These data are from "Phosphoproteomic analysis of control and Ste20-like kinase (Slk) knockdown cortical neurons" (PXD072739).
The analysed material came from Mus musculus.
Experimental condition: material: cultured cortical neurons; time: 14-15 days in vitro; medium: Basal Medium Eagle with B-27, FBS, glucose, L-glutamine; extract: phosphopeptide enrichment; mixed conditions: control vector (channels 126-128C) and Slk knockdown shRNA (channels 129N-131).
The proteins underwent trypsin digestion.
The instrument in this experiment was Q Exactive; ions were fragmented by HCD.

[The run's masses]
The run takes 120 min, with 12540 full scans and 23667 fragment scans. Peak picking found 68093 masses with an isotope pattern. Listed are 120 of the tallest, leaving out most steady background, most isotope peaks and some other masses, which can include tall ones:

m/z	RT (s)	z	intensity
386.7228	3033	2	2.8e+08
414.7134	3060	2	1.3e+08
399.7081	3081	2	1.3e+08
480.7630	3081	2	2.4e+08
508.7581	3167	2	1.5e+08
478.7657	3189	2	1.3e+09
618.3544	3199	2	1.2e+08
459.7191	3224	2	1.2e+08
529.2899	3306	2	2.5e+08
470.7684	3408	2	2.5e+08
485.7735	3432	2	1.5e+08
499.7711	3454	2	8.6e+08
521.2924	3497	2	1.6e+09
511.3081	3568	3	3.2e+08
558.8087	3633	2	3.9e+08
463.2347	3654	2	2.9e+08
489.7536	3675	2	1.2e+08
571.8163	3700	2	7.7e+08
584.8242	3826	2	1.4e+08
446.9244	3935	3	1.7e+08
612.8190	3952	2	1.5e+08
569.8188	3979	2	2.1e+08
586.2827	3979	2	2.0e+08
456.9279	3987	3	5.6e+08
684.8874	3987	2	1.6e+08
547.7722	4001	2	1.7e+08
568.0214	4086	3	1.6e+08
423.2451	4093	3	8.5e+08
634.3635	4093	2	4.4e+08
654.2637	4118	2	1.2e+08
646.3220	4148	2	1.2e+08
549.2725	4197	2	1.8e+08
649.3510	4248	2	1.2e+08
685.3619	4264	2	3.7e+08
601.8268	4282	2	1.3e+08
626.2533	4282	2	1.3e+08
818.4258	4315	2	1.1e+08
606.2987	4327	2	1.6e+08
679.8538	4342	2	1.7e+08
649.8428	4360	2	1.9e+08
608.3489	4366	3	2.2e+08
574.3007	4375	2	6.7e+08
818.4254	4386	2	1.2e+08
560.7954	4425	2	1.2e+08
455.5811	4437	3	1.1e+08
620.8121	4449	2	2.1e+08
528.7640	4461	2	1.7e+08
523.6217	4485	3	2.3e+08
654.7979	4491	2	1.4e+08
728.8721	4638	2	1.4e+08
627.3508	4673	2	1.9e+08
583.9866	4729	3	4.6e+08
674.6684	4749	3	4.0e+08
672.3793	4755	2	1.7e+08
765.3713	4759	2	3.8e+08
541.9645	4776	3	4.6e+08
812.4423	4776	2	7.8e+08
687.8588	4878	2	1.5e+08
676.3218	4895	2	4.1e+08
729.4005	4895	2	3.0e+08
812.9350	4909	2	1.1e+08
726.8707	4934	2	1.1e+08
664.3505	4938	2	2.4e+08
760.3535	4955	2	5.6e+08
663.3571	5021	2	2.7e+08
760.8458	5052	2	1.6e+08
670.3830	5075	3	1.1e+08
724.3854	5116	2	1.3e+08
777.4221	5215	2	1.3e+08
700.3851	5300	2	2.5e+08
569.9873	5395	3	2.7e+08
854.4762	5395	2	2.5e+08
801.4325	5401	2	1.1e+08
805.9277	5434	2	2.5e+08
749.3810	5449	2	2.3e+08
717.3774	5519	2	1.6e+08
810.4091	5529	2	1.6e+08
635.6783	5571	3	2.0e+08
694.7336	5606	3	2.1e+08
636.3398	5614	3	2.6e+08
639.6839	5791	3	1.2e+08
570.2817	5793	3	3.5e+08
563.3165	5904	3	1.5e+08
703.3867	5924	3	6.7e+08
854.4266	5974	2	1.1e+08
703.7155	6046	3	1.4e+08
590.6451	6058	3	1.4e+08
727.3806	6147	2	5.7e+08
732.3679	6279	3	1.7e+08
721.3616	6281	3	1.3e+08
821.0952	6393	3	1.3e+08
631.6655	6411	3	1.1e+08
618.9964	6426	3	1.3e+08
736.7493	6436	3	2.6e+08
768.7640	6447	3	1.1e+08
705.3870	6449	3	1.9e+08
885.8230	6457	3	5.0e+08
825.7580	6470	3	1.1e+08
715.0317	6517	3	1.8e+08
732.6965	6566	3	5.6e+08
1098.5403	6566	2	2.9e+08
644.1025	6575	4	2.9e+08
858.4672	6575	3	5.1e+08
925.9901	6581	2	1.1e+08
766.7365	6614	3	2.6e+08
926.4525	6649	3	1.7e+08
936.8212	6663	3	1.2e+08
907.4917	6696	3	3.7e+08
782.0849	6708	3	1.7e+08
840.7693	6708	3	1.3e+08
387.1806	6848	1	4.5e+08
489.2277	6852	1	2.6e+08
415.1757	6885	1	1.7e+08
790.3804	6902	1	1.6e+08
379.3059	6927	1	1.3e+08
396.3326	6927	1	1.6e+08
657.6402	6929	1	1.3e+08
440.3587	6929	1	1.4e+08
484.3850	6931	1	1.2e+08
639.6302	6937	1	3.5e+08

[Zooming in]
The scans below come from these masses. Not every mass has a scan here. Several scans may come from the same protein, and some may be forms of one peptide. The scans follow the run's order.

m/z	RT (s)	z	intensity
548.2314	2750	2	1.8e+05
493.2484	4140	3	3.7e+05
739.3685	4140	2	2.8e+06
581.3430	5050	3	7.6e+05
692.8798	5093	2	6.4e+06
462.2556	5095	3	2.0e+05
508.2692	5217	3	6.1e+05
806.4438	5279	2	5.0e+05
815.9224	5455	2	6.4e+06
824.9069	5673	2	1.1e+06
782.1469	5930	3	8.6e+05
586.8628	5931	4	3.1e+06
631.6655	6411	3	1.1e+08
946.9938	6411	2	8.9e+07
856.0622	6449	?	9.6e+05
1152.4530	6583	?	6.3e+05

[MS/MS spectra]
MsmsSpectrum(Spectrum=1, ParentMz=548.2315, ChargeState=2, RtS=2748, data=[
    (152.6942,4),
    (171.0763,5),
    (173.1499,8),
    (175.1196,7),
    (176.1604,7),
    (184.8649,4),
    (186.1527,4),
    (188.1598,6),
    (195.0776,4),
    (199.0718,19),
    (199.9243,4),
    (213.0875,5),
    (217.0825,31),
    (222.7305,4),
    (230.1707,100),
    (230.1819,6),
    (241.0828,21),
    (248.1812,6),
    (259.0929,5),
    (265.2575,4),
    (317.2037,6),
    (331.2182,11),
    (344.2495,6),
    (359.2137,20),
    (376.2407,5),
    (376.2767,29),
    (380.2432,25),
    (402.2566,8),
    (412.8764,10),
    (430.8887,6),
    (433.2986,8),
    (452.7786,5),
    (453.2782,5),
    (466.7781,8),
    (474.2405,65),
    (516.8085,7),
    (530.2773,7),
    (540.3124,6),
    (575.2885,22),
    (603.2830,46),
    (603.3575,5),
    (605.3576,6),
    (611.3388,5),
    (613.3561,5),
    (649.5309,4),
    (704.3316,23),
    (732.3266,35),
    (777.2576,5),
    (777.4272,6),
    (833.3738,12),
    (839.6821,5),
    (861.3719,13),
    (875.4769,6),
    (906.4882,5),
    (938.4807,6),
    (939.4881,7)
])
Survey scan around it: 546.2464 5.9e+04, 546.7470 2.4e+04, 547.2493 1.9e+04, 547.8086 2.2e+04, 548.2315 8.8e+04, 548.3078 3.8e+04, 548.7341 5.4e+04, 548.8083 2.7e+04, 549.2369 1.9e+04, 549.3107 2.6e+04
Shortlist: {"[TMT6plex]-EDEEEES": "35%", "something else": "65%"}
Source protein: SWI/SNF-related matrix-associated actin-dependent regulator of chromatin subfamily A member 2 (Smarca2, Q6DIC0) (or a close relative), if the peptide is right
Peak assignments: {"tag ion": 230.1707, "b_2": 474.2405, "b_3": 603.2830, "b_4": 732.3266, "y_2-H2O": 217.0825, "a_4": 704.3316, "a_3": 575.2885, "b_1": 359.2137, "b_5": 861.3719, "a_5": 833.3738, "a_1": 331.2182}

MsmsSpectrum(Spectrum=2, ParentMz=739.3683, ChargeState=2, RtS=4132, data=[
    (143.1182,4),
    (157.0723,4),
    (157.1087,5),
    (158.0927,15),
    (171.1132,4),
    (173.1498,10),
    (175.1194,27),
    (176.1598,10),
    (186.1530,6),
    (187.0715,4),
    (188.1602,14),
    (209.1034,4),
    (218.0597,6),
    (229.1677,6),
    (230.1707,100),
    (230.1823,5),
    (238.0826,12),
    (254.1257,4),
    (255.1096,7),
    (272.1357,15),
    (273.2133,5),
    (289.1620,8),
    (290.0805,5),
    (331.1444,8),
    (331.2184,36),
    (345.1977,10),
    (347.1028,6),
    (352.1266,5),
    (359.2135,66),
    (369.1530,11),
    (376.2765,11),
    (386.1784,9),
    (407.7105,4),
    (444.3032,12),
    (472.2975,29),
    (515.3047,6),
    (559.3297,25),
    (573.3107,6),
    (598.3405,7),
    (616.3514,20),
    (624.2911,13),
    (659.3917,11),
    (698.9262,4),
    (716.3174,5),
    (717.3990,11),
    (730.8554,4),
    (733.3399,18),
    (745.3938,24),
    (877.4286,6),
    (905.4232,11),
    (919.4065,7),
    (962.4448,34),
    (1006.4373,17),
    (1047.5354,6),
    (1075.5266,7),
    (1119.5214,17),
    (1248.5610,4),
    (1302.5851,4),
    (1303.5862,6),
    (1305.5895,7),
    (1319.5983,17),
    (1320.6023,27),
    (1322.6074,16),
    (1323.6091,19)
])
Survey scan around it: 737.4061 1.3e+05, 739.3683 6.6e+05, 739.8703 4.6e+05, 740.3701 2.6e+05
Shortlist: {"[TMT6plex]-ELSGEC[Carbamidomethyl]GLNNR": "99%"}
Source protein: Tuberin (Tsc2, Q61037)
Peak assignments: {"tag ion": 230.1707, "b_1": 359.2135, "a_1": 331.2184, "b_7": 962.4448, "b_2": 472.2975, "y_1": 175.1194, "b_3": 559.3297, "b_5": 745.3938, "b_4": 616.3514, "y_6": 733.3399, "y_10": 1119.5214, "y_9": 1006.4373, "y_2-NH3": 272.1357, "y_1-NH3": 158.0927, "a_2": 444.3032, "b_6": 905.4232, "a_5": 717.3990, "y_3-NH3": 386.1784, "y_2": 289.1620, "internal C[Carbamidomethyl]GL": 331.1444, "b_4-H2O": 598.3405, "y_8": 919.4065, "b_8": 1075.5266, "y_5": 573.3107, "a_6": 877.4286, "internal GEC[Carbamidomethyl]": 347.1028, "internal C[Carbamidomethyl]G": 218.0597, "a_8": 1047.5354, "y_6-NH3": 716.3174, "internal EC[Carbamidomethyl]": 290.0805, "y_1-H2O": 157.1087, "p-NH3²⁺": 730.8554, "internal GL": 171.1132, "internal GE": 187.0715, "internal GL-CO": 143.1182}

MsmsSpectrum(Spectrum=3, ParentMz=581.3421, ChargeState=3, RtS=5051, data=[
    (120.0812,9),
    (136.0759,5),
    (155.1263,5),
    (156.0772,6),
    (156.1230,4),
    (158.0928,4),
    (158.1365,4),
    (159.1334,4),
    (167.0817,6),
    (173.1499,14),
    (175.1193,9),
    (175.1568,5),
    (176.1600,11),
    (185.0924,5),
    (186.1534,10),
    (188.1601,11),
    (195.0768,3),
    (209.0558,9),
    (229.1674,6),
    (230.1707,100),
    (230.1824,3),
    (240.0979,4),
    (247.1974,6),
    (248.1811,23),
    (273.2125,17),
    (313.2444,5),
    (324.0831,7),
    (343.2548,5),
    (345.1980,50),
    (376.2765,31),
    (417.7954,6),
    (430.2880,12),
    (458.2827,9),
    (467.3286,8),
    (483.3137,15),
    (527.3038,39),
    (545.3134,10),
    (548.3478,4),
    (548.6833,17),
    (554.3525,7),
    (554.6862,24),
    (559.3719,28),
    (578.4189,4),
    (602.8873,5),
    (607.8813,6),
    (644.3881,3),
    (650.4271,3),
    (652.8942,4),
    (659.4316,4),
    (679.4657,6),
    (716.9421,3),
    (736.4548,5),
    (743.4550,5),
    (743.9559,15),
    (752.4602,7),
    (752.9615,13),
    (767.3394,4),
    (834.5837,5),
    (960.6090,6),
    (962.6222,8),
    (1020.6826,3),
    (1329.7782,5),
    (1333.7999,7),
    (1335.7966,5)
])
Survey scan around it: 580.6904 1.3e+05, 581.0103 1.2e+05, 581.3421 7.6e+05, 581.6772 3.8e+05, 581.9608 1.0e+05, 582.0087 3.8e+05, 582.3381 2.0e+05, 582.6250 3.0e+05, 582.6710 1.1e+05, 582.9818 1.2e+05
Shortlist: {"[TMT6plex]-DIS[Phospho]PSVTK[TMT6plex]K[TMT6plex]": "99%"}
Source protein: RING1 and YY1-binding protein (Rybp, Q8CCI5)
Peak assignments: {"tag ion": 230.1707, "b_1": 345.1980, "b_3-H3PO4": 527.3038, "y_1": 376.2765, "y_6²⁺": 559.3719, "p-H3PO4³⁺": 548.6833, "a_2": 430.2880, "b_2": 458.2827, "y_4²⁺": 467.3286, "y_3²⁺": 417.7954, "y_3": 834.5837, "y_8-H3PO4²⁺": 650.4271, "y_5": 1020.6826}

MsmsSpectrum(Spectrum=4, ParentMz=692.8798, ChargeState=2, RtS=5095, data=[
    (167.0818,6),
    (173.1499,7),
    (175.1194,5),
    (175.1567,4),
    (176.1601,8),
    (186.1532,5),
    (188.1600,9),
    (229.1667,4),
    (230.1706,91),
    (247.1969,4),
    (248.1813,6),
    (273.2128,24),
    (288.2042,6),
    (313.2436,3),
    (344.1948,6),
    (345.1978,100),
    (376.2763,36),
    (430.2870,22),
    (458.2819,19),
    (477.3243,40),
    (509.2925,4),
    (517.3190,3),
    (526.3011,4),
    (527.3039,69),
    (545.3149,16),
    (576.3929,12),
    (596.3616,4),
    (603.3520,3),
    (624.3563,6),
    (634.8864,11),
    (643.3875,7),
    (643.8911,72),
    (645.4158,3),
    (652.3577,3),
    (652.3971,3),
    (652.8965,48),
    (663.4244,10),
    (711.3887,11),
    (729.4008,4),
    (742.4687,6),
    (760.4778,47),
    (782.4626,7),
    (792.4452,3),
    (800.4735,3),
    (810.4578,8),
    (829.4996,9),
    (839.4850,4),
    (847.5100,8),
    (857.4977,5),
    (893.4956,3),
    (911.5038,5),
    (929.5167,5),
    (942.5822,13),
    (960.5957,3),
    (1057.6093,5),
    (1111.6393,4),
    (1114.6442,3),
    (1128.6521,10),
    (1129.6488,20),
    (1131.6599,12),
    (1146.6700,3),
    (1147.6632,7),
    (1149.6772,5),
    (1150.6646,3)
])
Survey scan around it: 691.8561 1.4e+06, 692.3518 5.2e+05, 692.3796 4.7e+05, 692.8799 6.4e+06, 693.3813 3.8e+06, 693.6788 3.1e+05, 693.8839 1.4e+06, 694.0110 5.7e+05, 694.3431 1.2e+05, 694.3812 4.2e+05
Compared with scan 3, the neutral mass is about 357.26 Da lighter. Shared peaks include that scan's b_1, b_2 and y_1. Shifted by that mass: scan 3's y_3 to 477.3243 (y_2 here), y_5 to 663.4244 (y_4 here).
Shortlist: {"[TMT6plex]-DIS[Phospho]PSVTK[TMT6plex]": "99%"}
Source protein: RING1 and YY1-binding protein (Rybp, Q8CCI5)
Peak assignments: {"b_1": 345.1978, "tag ion": 230.1706, "p-H3PO4²⁺": 643.8911, "b_3-H3PO4": 527.3039, "y_5": 760.4778, "y_2": 477.3243, "y_1": 376.2763, "a_2": 430.2870, "b_2": 458.2819, "y_7-H3PO4": 942.5822, "y_3": 576.3929, "b_5-H3PO4": 711.3887, "y_4": 663.4244, "y_6-H3PO4": 829.4996, "b_6-H3PO4": 810.4578, "b_4-H3PO4": 624.3563, "y_5-H2O": 742.4687, "b_7-H3PO4": 911.5038, "y_4-H2O": 645.4158}

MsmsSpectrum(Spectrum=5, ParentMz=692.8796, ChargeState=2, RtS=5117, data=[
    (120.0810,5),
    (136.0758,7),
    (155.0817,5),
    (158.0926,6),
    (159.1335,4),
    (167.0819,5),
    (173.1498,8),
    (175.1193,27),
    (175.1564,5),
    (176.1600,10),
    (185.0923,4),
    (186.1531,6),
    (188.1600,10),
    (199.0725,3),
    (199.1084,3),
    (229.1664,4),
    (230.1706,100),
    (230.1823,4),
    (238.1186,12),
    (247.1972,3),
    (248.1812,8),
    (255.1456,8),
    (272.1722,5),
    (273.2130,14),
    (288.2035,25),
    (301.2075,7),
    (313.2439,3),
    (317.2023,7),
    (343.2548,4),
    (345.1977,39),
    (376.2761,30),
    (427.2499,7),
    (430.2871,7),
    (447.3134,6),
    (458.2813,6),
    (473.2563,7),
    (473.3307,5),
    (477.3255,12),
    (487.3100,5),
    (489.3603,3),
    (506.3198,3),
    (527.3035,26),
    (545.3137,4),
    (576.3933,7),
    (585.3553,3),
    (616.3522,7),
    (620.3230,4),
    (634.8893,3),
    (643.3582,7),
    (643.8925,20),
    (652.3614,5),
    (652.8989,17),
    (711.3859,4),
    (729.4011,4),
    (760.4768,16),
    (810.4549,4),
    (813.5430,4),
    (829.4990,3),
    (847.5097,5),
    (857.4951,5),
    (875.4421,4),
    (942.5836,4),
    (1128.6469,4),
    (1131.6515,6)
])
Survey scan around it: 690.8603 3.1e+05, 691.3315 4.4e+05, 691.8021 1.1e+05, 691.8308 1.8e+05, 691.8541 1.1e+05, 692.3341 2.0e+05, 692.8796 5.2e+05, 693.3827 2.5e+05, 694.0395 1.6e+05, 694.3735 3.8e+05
Same precursor as scan 4 and at about the same time. The peaks in common include that scan's b_1, b_2, y_1, y_2, y_3 and y_5.
Shortlist: {"[TMT6plex]-DIS[Phospho]PSVTK[TMT6plex]": "95%"}
Source protein: RING1 and YY1-binding protein (Rybp, Q8CCI5)
Peak assignments: {"tag ion": 230.1706, "b_1": 345.1977, "y_1": 376.2761, "b_3-H3PO4": 527.3035, "p-H3PO4²⁺": 643.8925, "y_5": 760.4768, "y_2": 477.3255, "a_1": 317.2023, "a_2": 430.2871, "y_3": 576.3933, "b_2": 458.2813, "b_6-H3PO4": 810.4549, "b_5-H3PO4": 711.3859, "y_7-H3PO4": 942.5836, "y_6-H3PO4": 829.4990}

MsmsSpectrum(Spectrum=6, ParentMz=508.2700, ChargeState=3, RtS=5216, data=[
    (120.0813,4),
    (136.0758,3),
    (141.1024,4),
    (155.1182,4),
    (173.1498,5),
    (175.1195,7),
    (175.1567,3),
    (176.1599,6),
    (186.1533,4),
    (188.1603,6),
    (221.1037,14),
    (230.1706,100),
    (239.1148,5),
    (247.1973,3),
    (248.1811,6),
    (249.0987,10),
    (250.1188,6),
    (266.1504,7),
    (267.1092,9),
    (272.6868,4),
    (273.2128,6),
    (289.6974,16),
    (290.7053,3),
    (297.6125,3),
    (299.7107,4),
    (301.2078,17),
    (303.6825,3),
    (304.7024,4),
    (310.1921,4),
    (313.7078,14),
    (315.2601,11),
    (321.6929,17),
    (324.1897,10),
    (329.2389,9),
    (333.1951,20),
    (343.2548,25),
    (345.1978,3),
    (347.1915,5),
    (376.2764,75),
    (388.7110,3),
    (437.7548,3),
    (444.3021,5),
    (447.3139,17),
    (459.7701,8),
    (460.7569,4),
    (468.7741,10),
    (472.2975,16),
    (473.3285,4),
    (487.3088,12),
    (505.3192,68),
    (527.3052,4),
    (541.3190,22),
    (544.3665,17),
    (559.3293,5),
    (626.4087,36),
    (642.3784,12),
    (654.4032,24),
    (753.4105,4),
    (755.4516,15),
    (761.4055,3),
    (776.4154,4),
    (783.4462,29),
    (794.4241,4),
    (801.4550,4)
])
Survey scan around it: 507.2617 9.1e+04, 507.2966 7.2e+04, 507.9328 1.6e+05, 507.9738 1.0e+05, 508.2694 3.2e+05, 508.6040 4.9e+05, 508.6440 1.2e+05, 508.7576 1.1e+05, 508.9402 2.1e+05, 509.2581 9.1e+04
Shortlist: {"[TMT6plex]-IES[Phospho]LEHEK[TMT6plex]": "98%"}
Source protein: Protein phosphatase 1 regulatory subunit 12A (Ppp1r12a, Q9DBR7)
Peak assignments: {"tag ion": 230.1706, "y_1": 376.2764, "y_2": 505.3192, "b_5-H3PO4": 783.4462, "b_1": 343.2548, "b_4-H3PO4": 654.4032, "b_3-H3PO4": 541.3190, "y_3²⁺": 321.6929, "b_2": 472.2975, "y_3": 642.3784, "y_2-H2O": 487.3088, "a_1": 315.2601, "internal EH-H2O": 249.0987, "internal EH": 267.1092, "a_2": 444.3021, "internal EH-CO": 239.1148, "b_6-H3PO4²⁺": 460.7569, "y_4-H2O": 753.4105}

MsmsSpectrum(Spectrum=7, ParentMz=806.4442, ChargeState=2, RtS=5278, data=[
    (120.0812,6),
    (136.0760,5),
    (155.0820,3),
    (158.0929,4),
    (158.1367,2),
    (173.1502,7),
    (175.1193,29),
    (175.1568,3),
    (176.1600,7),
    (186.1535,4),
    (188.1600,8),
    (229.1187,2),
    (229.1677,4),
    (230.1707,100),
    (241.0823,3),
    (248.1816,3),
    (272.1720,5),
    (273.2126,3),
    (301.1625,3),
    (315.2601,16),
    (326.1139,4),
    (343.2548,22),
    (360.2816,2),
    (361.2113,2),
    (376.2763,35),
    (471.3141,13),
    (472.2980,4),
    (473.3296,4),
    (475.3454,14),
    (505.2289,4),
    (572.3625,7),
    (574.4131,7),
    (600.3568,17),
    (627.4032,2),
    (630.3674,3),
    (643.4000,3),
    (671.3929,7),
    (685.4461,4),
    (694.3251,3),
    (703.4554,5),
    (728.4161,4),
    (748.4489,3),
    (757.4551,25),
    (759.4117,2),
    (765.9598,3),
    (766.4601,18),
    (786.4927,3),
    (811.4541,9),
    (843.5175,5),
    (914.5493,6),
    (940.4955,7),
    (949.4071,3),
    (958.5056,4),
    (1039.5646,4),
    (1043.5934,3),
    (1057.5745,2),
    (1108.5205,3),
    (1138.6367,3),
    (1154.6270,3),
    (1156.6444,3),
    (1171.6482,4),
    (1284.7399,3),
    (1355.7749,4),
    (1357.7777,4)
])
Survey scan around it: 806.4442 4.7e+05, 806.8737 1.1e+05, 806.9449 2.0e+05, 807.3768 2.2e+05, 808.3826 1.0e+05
Shortlist: {"[TMT6plex]-IQEAGT[Phospho]EVVK[TMT6plex]": "99%"}
Source protein: Malate dehydrogenase, mitochondrial (Mdh2, P08249)
Peak assignments: {"tag ion": 230.1707, "y_1": 376.2763, "p-H3PO4²⁺": 757.4551, "b_1": 343.2548, "b_3": 600.3568, "a_1": 315.2601, "y_2": 475.3454, "b_2": 471.3141, "b_6-H3PO4": 811.4541, "a_3": 572.3625, "y_3": 574.4131, "b_4": 671.3929, "b_7-H3PO4": 940.4955, "y_7-H3PO4": 914.5493, "y_6-H3PO4": 843.5175, "y_4": 703.4554, "b_5": 728.4161, "y_9-H3PO4": 1171.6482, "y_4-H2O": 685.4461, "b_8-H3PO4": 1039.5646, "b_9-H3PO4": 1138.6367, "y_5-H3PO4": 786.4927, "y_8-H3PO4": 1043.5934, "a_4": 643.4000, "internal EV": 229.1187}

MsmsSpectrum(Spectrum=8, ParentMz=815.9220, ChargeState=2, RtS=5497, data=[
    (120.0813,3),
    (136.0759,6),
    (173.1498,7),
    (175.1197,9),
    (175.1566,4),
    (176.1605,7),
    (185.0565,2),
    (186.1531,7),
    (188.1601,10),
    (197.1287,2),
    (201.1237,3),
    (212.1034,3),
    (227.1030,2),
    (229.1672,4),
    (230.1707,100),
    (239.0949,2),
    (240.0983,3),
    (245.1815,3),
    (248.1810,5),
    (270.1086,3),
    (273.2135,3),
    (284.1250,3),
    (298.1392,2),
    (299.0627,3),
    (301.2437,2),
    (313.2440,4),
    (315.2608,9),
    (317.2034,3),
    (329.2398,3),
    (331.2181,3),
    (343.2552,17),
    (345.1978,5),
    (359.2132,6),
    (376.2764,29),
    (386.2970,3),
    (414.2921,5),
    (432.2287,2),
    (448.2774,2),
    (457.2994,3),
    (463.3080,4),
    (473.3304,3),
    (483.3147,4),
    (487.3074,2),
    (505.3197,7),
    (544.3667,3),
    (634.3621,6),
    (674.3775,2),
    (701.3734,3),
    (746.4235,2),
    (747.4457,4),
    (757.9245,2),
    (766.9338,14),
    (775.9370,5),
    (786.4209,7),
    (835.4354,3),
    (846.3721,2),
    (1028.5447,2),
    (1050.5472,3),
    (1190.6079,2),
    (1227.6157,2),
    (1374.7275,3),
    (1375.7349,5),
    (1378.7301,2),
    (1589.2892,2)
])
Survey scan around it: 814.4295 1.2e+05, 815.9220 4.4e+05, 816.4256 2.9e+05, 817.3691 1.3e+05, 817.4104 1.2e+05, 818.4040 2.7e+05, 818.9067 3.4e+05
Shortlist: {"[TMT6plex]-LAS[Phospho]TSDIEEK[TMT6plex]": "95%"}
Source protein: Protein phosphatase 1 regulatory subunit 12A (Ppp1r12a, Q9DBR7)
Peak assignments: {"tag ion": 230.1707, "y_1": 376.2764, "b_1": 343.2552, "p-H3PO4²⁺": 766.9338, "a_1": 315.2608, "y_2": 505.3197, "b_6-H3PO4": 786.4209, "y_3": 634.3621, "b_2": 414.2921, "y_4": 747.4457, "b_3-H3PO4": 483.3147, "y_7": 1050.5472, "a_2": 386.2970, "y_2-H2O": 487.3074, "y_9-H3PO4": 1190.6079, "b_8-H3PO4": 1028.5447}

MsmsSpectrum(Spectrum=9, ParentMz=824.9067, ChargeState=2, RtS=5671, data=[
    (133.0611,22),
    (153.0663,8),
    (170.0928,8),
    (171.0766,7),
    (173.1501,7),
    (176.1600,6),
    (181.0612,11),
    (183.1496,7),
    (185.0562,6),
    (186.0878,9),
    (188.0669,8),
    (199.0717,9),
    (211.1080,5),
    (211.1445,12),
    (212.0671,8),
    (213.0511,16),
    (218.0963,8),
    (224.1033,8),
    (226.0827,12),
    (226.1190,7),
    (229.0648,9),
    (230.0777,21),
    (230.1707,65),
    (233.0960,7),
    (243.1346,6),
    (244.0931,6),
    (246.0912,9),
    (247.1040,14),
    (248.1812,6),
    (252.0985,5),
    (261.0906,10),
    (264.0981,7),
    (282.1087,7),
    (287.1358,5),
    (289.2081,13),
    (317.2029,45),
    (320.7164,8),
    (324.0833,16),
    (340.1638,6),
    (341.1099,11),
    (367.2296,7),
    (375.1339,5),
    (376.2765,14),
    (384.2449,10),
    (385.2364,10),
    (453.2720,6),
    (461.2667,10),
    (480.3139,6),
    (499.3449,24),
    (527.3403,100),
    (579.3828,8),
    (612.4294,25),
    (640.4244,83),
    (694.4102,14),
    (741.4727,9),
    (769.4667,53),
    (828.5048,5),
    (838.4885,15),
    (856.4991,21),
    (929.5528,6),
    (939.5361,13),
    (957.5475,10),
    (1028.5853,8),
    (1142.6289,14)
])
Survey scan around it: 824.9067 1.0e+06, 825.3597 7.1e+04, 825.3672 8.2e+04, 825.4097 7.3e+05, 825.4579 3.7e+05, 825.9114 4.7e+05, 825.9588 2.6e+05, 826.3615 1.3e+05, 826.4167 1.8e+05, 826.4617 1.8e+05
Shortlist: {"[TMT6plex]-SPLIESTANMENN": "99%"}
Source protein: Protein phosphatase 1 regulatory subunit 12A (Ppp1r12a, Q9DBR7)
Peak assignments: {"b_3": 527.3403, "b_4": 640.4244, "tag ion": 230.1707, "b_5": 769.4667, "b_1": 317.2029, "a_4": 612.4294, "a_3": 499.3449, "y_1": 133.0611, "y_2-NH3": 230.0777, "b_6": 856.4991, "b_6-H2O": 838.4885, "b_9": 1142.6289, "y_2": 247.1040, "a_1": 289.2081, "b_7-H2O": 939.5361, "internal PL": 211.1445, "internal EN-H2O": 226.0827, "internal ME": 261.0906, "b_7": 957.5475, "internal NM": 246.0912, "internal AN": 186.0878, "a_5": 741.4727, "b_8": 1028.5853, "internal NM-CO": 218.0963, "internal PL-CO": 183.1496, "internal ME-CO": 233.0960, "internal IE": 243.1346, "internal EN": 244.0931, "internal PLIE": 453.2720, "a_7": 929.5528, "internal NME": 375.1339, "internal TAN": 287.1358, "a_6": 828.5048}

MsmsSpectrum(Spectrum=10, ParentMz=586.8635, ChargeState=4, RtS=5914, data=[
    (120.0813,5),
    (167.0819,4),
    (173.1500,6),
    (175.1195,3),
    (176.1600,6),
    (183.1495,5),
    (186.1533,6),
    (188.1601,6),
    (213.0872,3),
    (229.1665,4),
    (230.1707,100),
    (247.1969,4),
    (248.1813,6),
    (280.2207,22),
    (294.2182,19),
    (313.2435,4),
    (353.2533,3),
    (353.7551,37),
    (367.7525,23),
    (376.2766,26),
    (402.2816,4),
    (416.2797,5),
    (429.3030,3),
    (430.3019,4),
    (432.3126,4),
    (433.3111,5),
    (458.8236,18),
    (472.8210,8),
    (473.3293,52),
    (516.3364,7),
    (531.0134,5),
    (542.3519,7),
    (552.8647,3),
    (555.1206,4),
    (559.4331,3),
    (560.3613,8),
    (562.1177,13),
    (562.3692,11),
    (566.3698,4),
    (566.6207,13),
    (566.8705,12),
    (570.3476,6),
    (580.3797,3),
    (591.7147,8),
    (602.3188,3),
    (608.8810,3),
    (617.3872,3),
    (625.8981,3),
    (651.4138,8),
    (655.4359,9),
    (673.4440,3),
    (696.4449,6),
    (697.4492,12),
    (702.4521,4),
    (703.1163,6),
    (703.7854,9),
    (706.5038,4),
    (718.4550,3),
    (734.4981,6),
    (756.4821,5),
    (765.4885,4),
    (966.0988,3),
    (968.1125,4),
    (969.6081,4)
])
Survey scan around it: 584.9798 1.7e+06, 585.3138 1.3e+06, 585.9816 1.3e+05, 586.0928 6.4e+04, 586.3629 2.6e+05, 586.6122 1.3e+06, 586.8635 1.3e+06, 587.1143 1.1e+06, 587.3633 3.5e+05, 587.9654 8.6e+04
Shortlist: {"[TMT6plex]-K[TMT6plex]FPISTTK[TMT6plex]IS[Phospho]PK[TMT6plex] selected as M+1": "40%", "[TMT6plex]-K[TMT6plex]FPIST[Phospho]TK[TMT6plex]ISPK[TMT6plex] selected as M+1": "35%", "[TMT6plex]-K[TMT6plex]FPISTT[Phospho]K[TMT6plex]ISPK[TMT6plex] selected as M+1": "20%"}
Source protein: Protein phosphatase 1 regulatory subunit 12A (Ppp1r12a, Q9DBR7)
Peak assignments, assuming the first: {"tag ion": 230.1707, "y_2": 473.3293, "y_1": 376.2766, "b_2²⁺": 367.7525, "b_1²⁺": 294.2182, "p-H3PO4⁴⁺": 562.1177, "p-H3PO4⁴⁺ M+1": 562.3692, "y_4-H3PO4": 655.4359, "internal TTK[TMT6plex]": 560.3613, "b_4²⁺": 472.8210, "y_8-H3PO4²⁺": 651.4138, "b_5²⁺": 516.3364, "y_3-H3PO4": 542.3519, "b_2": 734.4981, "b_8³⁺": 531.0134, "y_10-H3PO4²⁺": 756.4821, "immonium F": 120.0813, "b_3²⁺": 416.2797, "a_2": 706.5038, "a_1": 559.4331, "internal TTK[TMT6plex]I": 673.4440, "b_7²⁺": 617.3872}

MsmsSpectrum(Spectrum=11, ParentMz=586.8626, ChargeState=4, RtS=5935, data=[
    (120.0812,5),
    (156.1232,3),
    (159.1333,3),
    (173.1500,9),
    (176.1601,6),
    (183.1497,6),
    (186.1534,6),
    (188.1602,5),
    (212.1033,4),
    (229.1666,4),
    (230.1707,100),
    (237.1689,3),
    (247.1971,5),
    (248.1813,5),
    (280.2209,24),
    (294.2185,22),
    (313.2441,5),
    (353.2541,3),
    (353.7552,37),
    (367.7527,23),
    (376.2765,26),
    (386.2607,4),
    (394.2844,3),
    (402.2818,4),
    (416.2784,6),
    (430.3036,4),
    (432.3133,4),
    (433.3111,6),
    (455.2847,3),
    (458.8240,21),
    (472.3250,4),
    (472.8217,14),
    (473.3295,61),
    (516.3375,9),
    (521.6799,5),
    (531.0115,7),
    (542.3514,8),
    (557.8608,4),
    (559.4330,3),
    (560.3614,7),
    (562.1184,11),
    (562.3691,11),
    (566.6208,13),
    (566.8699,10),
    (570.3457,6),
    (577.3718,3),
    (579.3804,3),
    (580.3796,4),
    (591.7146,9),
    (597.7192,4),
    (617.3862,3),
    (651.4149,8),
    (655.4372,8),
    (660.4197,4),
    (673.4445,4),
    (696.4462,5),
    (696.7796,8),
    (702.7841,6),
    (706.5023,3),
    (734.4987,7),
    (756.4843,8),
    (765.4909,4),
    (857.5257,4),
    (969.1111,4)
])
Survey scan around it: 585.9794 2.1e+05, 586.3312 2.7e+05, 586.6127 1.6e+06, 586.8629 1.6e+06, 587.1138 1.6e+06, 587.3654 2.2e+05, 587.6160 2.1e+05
Shortlist: {"[TMT6plex]-K[TMT6plex]FPIST[Phospho]TK[TMT6plex]ISPK[TMT6plex] selected as M+1": "40%", "[TMT6plex]-K[TMT6plex]FPISTTK[TMT6plex]IS[Phospho]PK[TMT6plex] selected as M+1": "30%", "[TMT6plex]-K[TMT6plex]FPISTT[Phospho]K[TMT6plex]ISPK[TMT6plex] selected as M+1": "20%"}
Source protein: Protein phosphatase 1 regulatory subunit 12A (Ppp1r12a, Q9DBR7)
Peak assignments, assuming the first: {"tag ion": 230.1707, "y_2": 473.3295, "y_1": 376.2765, "b_2²⁺": 367.7527, "b_1²⁺": 294.2185, "b_4²⁺": 472.8217, "p-H3PO4⁴⁺": 562.1184, "p-H3PO4⁴⁺ M+1": 562.3691, "b_5²⁺": 516.3375, "y_4-H2O": 655.4372, "y_8-H3PO4²⁺": 651.4149, "y_10-H3PO4²⁺": 756.4843, "y_3-H2O": 542.3514, "b_2": 734.4987, "y_3": 560.3614, "b_3²⁺": 416.2784, "immonium F": 120.0812, "y_4": 673.4445, "b_6-H3PO4²⁺": 557.8608, "y_2²⁺": 237.1689, "a_2": 706.5023, "a_1": 559.4330}

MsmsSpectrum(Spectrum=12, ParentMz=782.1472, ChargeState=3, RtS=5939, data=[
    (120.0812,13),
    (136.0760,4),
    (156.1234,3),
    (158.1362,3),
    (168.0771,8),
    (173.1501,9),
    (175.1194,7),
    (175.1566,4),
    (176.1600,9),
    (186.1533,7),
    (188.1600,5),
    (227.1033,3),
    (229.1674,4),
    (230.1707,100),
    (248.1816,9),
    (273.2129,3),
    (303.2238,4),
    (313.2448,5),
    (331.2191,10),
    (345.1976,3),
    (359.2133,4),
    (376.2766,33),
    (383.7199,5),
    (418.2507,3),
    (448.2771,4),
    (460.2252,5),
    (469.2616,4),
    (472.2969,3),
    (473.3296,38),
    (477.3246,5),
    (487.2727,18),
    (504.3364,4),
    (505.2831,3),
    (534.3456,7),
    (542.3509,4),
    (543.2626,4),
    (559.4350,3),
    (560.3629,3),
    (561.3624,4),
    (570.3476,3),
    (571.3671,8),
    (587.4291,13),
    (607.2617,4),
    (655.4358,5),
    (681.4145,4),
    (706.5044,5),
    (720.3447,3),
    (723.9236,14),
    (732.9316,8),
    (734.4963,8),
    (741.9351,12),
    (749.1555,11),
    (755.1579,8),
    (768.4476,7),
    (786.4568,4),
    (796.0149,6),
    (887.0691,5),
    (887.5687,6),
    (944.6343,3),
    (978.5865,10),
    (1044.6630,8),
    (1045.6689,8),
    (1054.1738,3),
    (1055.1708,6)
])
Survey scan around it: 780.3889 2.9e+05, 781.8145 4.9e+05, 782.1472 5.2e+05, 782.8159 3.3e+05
Shortlist: {"[TMT6plex]-K[TMT6plex]FPISTTK[TMT6plex]IS[Phospho]PK[TMT6plex] selected as M+1": "90%"}
Source protein: Protein phosphatase 1 regulatory subunit 12A (Ppp1r12a, Q9DBR7)
Peak assignments: {"tag ion": 230.1707, "y_2": 473.3296, "y_1": 376.2766, "immonium F": 120.0812, "b_1": 587.4291, "p-H3PO4³⁺": 749.1555, "b_2": 734.4963, "b_10-H3PO4²⁺ M+1": 887.5687, "b_8²⁺": 796.0149, "b_10-H3PO4²⁺": 887.0691, "a_2": 706.5044, "y_4-H3PO4": 655.4358, "y_3-H3PO4": 542.3509, "internal TTK[TMT6plex] M+1": 561.3624, "a_1": 559.4350, "b_4": 944.6343, "internal TTK[TMT6plex]": 560.3629}

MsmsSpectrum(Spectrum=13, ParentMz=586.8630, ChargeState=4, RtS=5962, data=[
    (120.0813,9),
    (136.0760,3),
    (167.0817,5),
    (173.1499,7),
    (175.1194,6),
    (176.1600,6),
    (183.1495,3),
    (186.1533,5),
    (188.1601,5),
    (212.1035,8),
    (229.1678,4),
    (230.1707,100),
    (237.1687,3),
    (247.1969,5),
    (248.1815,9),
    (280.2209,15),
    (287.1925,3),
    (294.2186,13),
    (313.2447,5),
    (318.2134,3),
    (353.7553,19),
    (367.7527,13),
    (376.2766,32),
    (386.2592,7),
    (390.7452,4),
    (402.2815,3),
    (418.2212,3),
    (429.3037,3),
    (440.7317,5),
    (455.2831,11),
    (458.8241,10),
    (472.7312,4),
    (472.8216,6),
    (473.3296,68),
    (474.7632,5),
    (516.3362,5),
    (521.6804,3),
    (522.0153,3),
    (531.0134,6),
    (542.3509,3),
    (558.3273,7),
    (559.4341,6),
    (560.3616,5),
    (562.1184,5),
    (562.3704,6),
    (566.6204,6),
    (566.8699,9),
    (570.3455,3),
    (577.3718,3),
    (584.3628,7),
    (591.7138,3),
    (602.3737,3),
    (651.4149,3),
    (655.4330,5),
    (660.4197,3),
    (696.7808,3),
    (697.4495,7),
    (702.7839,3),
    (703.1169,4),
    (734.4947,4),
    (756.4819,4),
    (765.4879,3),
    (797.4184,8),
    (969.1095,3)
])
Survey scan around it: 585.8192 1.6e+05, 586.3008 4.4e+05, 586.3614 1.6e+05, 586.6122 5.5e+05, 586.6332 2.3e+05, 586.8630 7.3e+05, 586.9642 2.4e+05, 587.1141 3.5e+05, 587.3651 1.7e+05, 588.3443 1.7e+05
Shortlist: {"[TMT6plex]-K[TMT6plex]FPISTTK[TMT6plex]IS[Phospho]PK[TMT6plex] selected as M+1": "55%", "[TMT6plex]-K[TMT6plex]FPISTT[Phospho]K[TMT6plex]ISPK[TMT6plex] selected as M+1": "20%", "[TMT6plex]-K[TMT6plex]FPIST[Phospho]TK[TMT6plex]ISPK[TMT6plex] selected as M+1": "15%"}
Source protein: Protein phosphatase 1 regulatory subunit 12A (Ppp1r12a, Q9DBR7)
Peak assignments, assuming the first: {"tag ion": 230.1707, "y_2": 473.3296, "y_1": 376.2766, "b_1²⁺": 294.2186, "b_2²⁺": 367.7527, "immonium F": 120.0813, "b_4²⁺": 472.8216, "p-H3PO4⁴⁺ M+1": 562.3704, "b_8³⁺": 531.0134, "a_1": 559.4341, "p-H3PO4⁴⁺": 562.1184, "b_5²⁺": 516.3362, "internal TTK[TMT6plex]": 560.3616, "y_4-H3PO4": 655.4330, "b_2": 734.4947, "y_10-H3PO4²⁺": 756.4819, "y_2²⁺": 237.1687, "y_3-H3PO4": 542.3509, "y_8-H3PO4²⁺": 651.4149}

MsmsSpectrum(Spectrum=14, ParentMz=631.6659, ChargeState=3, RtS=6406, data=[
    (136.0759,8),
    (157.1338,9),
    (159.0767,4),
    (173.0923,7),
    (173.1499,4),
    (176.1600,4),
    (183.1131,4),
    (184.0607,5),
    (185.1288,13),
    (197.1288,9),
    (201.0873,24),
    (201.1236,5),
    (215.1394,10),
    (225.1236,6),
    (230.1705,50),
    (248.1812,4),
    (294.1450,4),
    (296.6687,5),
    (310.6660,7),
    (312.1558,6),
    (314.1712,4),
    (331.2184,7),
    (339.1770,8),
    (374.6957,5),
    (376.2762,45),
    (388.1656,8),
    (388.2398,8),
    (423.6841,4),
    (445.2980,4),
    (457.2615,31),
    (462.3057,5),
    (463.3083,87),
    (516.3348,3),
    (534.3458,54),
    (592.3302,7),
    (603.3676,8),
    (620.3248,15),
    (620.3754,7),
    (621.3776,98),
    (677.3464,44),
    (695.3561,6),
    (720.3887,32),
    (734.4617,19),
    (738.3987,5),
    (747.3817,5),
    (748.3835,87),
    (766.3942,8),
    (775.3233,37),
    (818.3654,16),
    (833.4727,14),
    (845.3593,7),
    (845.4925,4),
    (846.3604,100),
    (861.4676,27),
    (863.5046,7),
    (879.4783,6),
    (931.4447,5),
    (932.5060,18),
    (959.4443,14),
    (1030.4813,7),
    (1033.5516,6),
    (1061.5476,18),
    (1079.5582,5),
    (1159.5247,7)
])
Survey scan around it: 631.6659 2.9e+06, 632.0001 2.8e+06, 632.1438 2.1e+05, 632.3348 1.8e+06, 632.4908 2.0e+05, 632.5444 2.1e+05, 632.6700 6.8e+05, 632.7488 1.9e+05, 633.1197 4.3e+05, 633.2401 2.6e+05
Shortlist: {"[TMT6plex]-TGS[Phospho]YGALAEISASK[TMT6plex]": "99%"}
Source protein: Protein phosphatase 1 regulatory subunit 12A (Ppp1r12a, Q9DBR7)
Peak assignments: {"b_6": 846.3604, "y_4": 621.3776, "y_2": 463.3083, "b_6-H3PO4": 748.3835, "y_3": 534.3458, "tag ion": 230.1705, "y_1": 376.2762, "b_5-H3PO4": 677.3464, "b_5": 775.3233, "b_3-H3PO4": 457.2615, "b_7-H3PO4": 861.4676, "internal AE": 201.0873, "y_5": 734.4617, "b_9-H3PO4": 1061.5476, "b_8-H3PO4": 932.5060, "a_6": 818.3654, "b_4-H3PO4": 620.3248, "b_7": 959.4443, "internal AL": 185.1288, "internal AL-CO": 157.1338, "y_4-H2O": 603.3676, "immonium Y": 136.0759, "b_2": 388.2398, "b_9": 1159.5247, "internal AE-CO": 173.0923, "b_1": 331.2184, "b_8": 1030.4813, "y_6": 863.5046, "internal IS": 201.1236, "a_7": 931.4447, "internal IS-H2O": 183.1131, "internal LAE": 314.1712, "internal SA": 159.0767, "y_2-H2O": 445.2980, "y_6-H2O": 845.4925, "y_3-H2O": 516.3348}

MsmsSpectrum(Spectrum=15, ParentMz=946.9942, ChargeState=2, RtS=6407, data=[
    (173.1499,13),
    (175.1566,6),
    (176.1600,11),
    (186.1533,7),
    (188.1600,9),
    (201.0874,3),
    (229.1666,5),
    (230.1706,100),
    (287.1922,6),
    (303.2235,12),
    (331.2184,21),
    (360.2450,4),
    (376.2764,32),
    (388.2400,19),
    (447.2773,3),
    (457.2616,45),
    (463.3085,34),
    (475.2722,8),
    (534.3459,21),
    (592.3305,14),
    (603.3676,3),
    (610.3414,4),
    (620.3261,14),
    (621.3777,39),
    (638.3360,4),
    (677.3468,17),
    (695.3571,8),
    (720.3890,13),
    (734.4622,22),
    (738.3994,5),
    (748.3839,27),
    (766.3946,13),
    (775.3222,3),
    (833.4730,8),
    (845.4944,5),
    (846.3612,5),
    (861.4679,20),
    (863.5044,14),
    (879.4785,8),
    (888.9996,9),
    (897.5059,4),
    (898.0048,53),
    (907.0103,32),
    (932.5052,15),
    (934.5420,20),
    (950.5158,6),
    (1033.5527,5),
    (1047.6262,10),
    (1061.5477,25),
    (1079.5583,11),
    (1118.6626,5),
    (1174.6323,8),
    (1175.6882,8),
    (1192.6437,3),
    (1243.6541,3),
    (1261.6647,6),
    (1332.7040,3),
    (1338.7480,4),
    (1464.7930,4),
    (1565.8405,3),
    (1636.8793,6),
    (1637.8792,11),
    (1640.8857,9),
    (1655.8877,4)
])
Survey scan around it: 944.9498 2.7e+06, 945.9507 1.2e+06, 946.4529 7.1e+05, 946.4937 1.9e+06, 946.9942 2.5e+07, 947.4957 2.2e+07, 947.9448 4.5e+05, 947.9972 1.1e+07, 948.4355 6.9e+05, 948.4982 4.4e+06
The same neutral mass as scan 14, in a different charge state and at about the same time. Shared peaks include scan 14's b_5, b_6, y_1, y_2, y_3, y_4, y_5 and y_6.
Shortlist: {"[TMT6plex]-TGS[Phospho]YGALAEISASK[TMT6plex]": "99%"}
Source protein: Protein phosphatase 1 regulatory subunit 12A (Ppp1r12a, Q9DBR7)
Peak assignments: {"tag ion": 230.1706, "p-H3PO4²⁺": 898.0048, "b_3-H3PO4": 457.2616, "y_4": 621.3777, "y_2": 463.3085, "y_1": 376.2764, "b_6-H3PO4": 748.3839, "b_9-H3PO4": 1061.5477, "y_5": 734.4622, "b_1": 331.2184, "y_3": 534.3459, "y_7": 934.5420, "b_7-H3PO4": 861.4679, "b_2": 388.2400, "b_5-H3PO4": 677.3468, "b_8-H3PO4": 932.5052, "b_4-H3PO4": 620.3261, "y_6": 863.5044, "a_1": 303.2235, "y_8": 1047.6262, "y_10": 1175.6882, "b_10-H3PO4": 1174.6323, "b_11-H3PO4": 1261.6647, "y_9": 1118.6626, "b_6": 846.3612, "y_6-H2O": 845.4944, "y_11": 1338.7480, "y_13-H3PO4": 1464.7930, "a_2": 360.2450, "y_4-H2O": 603.3676, "internal AE": 201.0874, "b_12-H3PO4": 1332.7040, "b_5": 775.3222}

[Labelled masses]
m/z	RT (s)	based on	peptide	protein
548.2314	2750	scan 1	[TMT6plex]-EDEEEES (only a guess)	Smarca2 (or a close relative), if the peptide is right
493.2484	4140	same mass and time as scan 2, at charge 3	[TMT6plex]-ELSGEC[Carbamidomethyl]GLNNR	Tsc2
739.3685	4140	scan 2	[TMT6plex]-ELSGEC[Carbamidomethyl]GLNNR	Tsc2
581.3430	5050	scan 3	[TMT6plex]-DIS[Phospho]PSVTK[TMT6plex]K[TMT6plex]	Rybp
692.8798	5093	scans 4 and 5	[TMT6plex]-DIS[Phospho]PSVTK[TMT6plex]	Rybp
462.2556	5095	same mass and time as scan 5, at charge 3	[TMT6plex]-DIS[Phospho]PSVTK[TMT6plex]	Rybp
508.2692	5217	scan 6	[TMT6plex]-IES[Phospho]LEHEK[TMT6plex]	Ppp1r12a
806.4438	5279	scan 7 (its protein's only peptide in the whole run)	[TMT6plex]-IQEAGT[Phospho]EVVK[TMT6plex]	Mdh2 (rests on one peptide)
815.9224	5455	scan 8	[TMT6plex]-LAS[Phospho]TSDIEEK[TMT6plex]	Ppp1r12a
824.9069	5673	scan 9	[TMT6plex]-SPLIESTANMENN	Ppp1r12a
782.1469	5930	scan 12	[TMT6plex]-K[TMT6plex]FPISTTK[TMT6plex]IS[Phospho]PK[TMT6plex] selected as M+1	Ppp1r12a
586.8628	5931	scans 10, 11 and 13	[TMT6plex]-K[TMT6plex]FPISTTK[TMT6plex]IS[Phospho]PK[TMT6plex] selected as M+1 (site uncertain)	Ppp1r12a
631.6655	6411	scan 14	[TMT6plex]-TGS[Phospho]YGALAEISASK[TMT6plex]	Ppp1r12a
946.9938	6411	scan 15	[TMT6plex]-TGS[Phospho]YGALAEISASK[TMT6plex]	Ppp1r12a
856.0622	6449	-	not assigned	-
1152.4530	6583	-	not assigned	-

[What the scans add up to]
- Scans 3, 4 and 5: 2 peptides of RING1 and YY1-binding protein (Rybp, Q8CCI5). These scans cover residues 97-105 of its 228 residues.
- Scans 6, 8, 9, 10, 11, 12, 13, 14 and 15: 5 peptides of Protein phosphatase 1 regulatory subunit 12A (Ppp1r12a, Q9DBR7). These scans cover residues 299-311, 334-341, 413-424, 443-456 and 505-514 of its 1029 residues.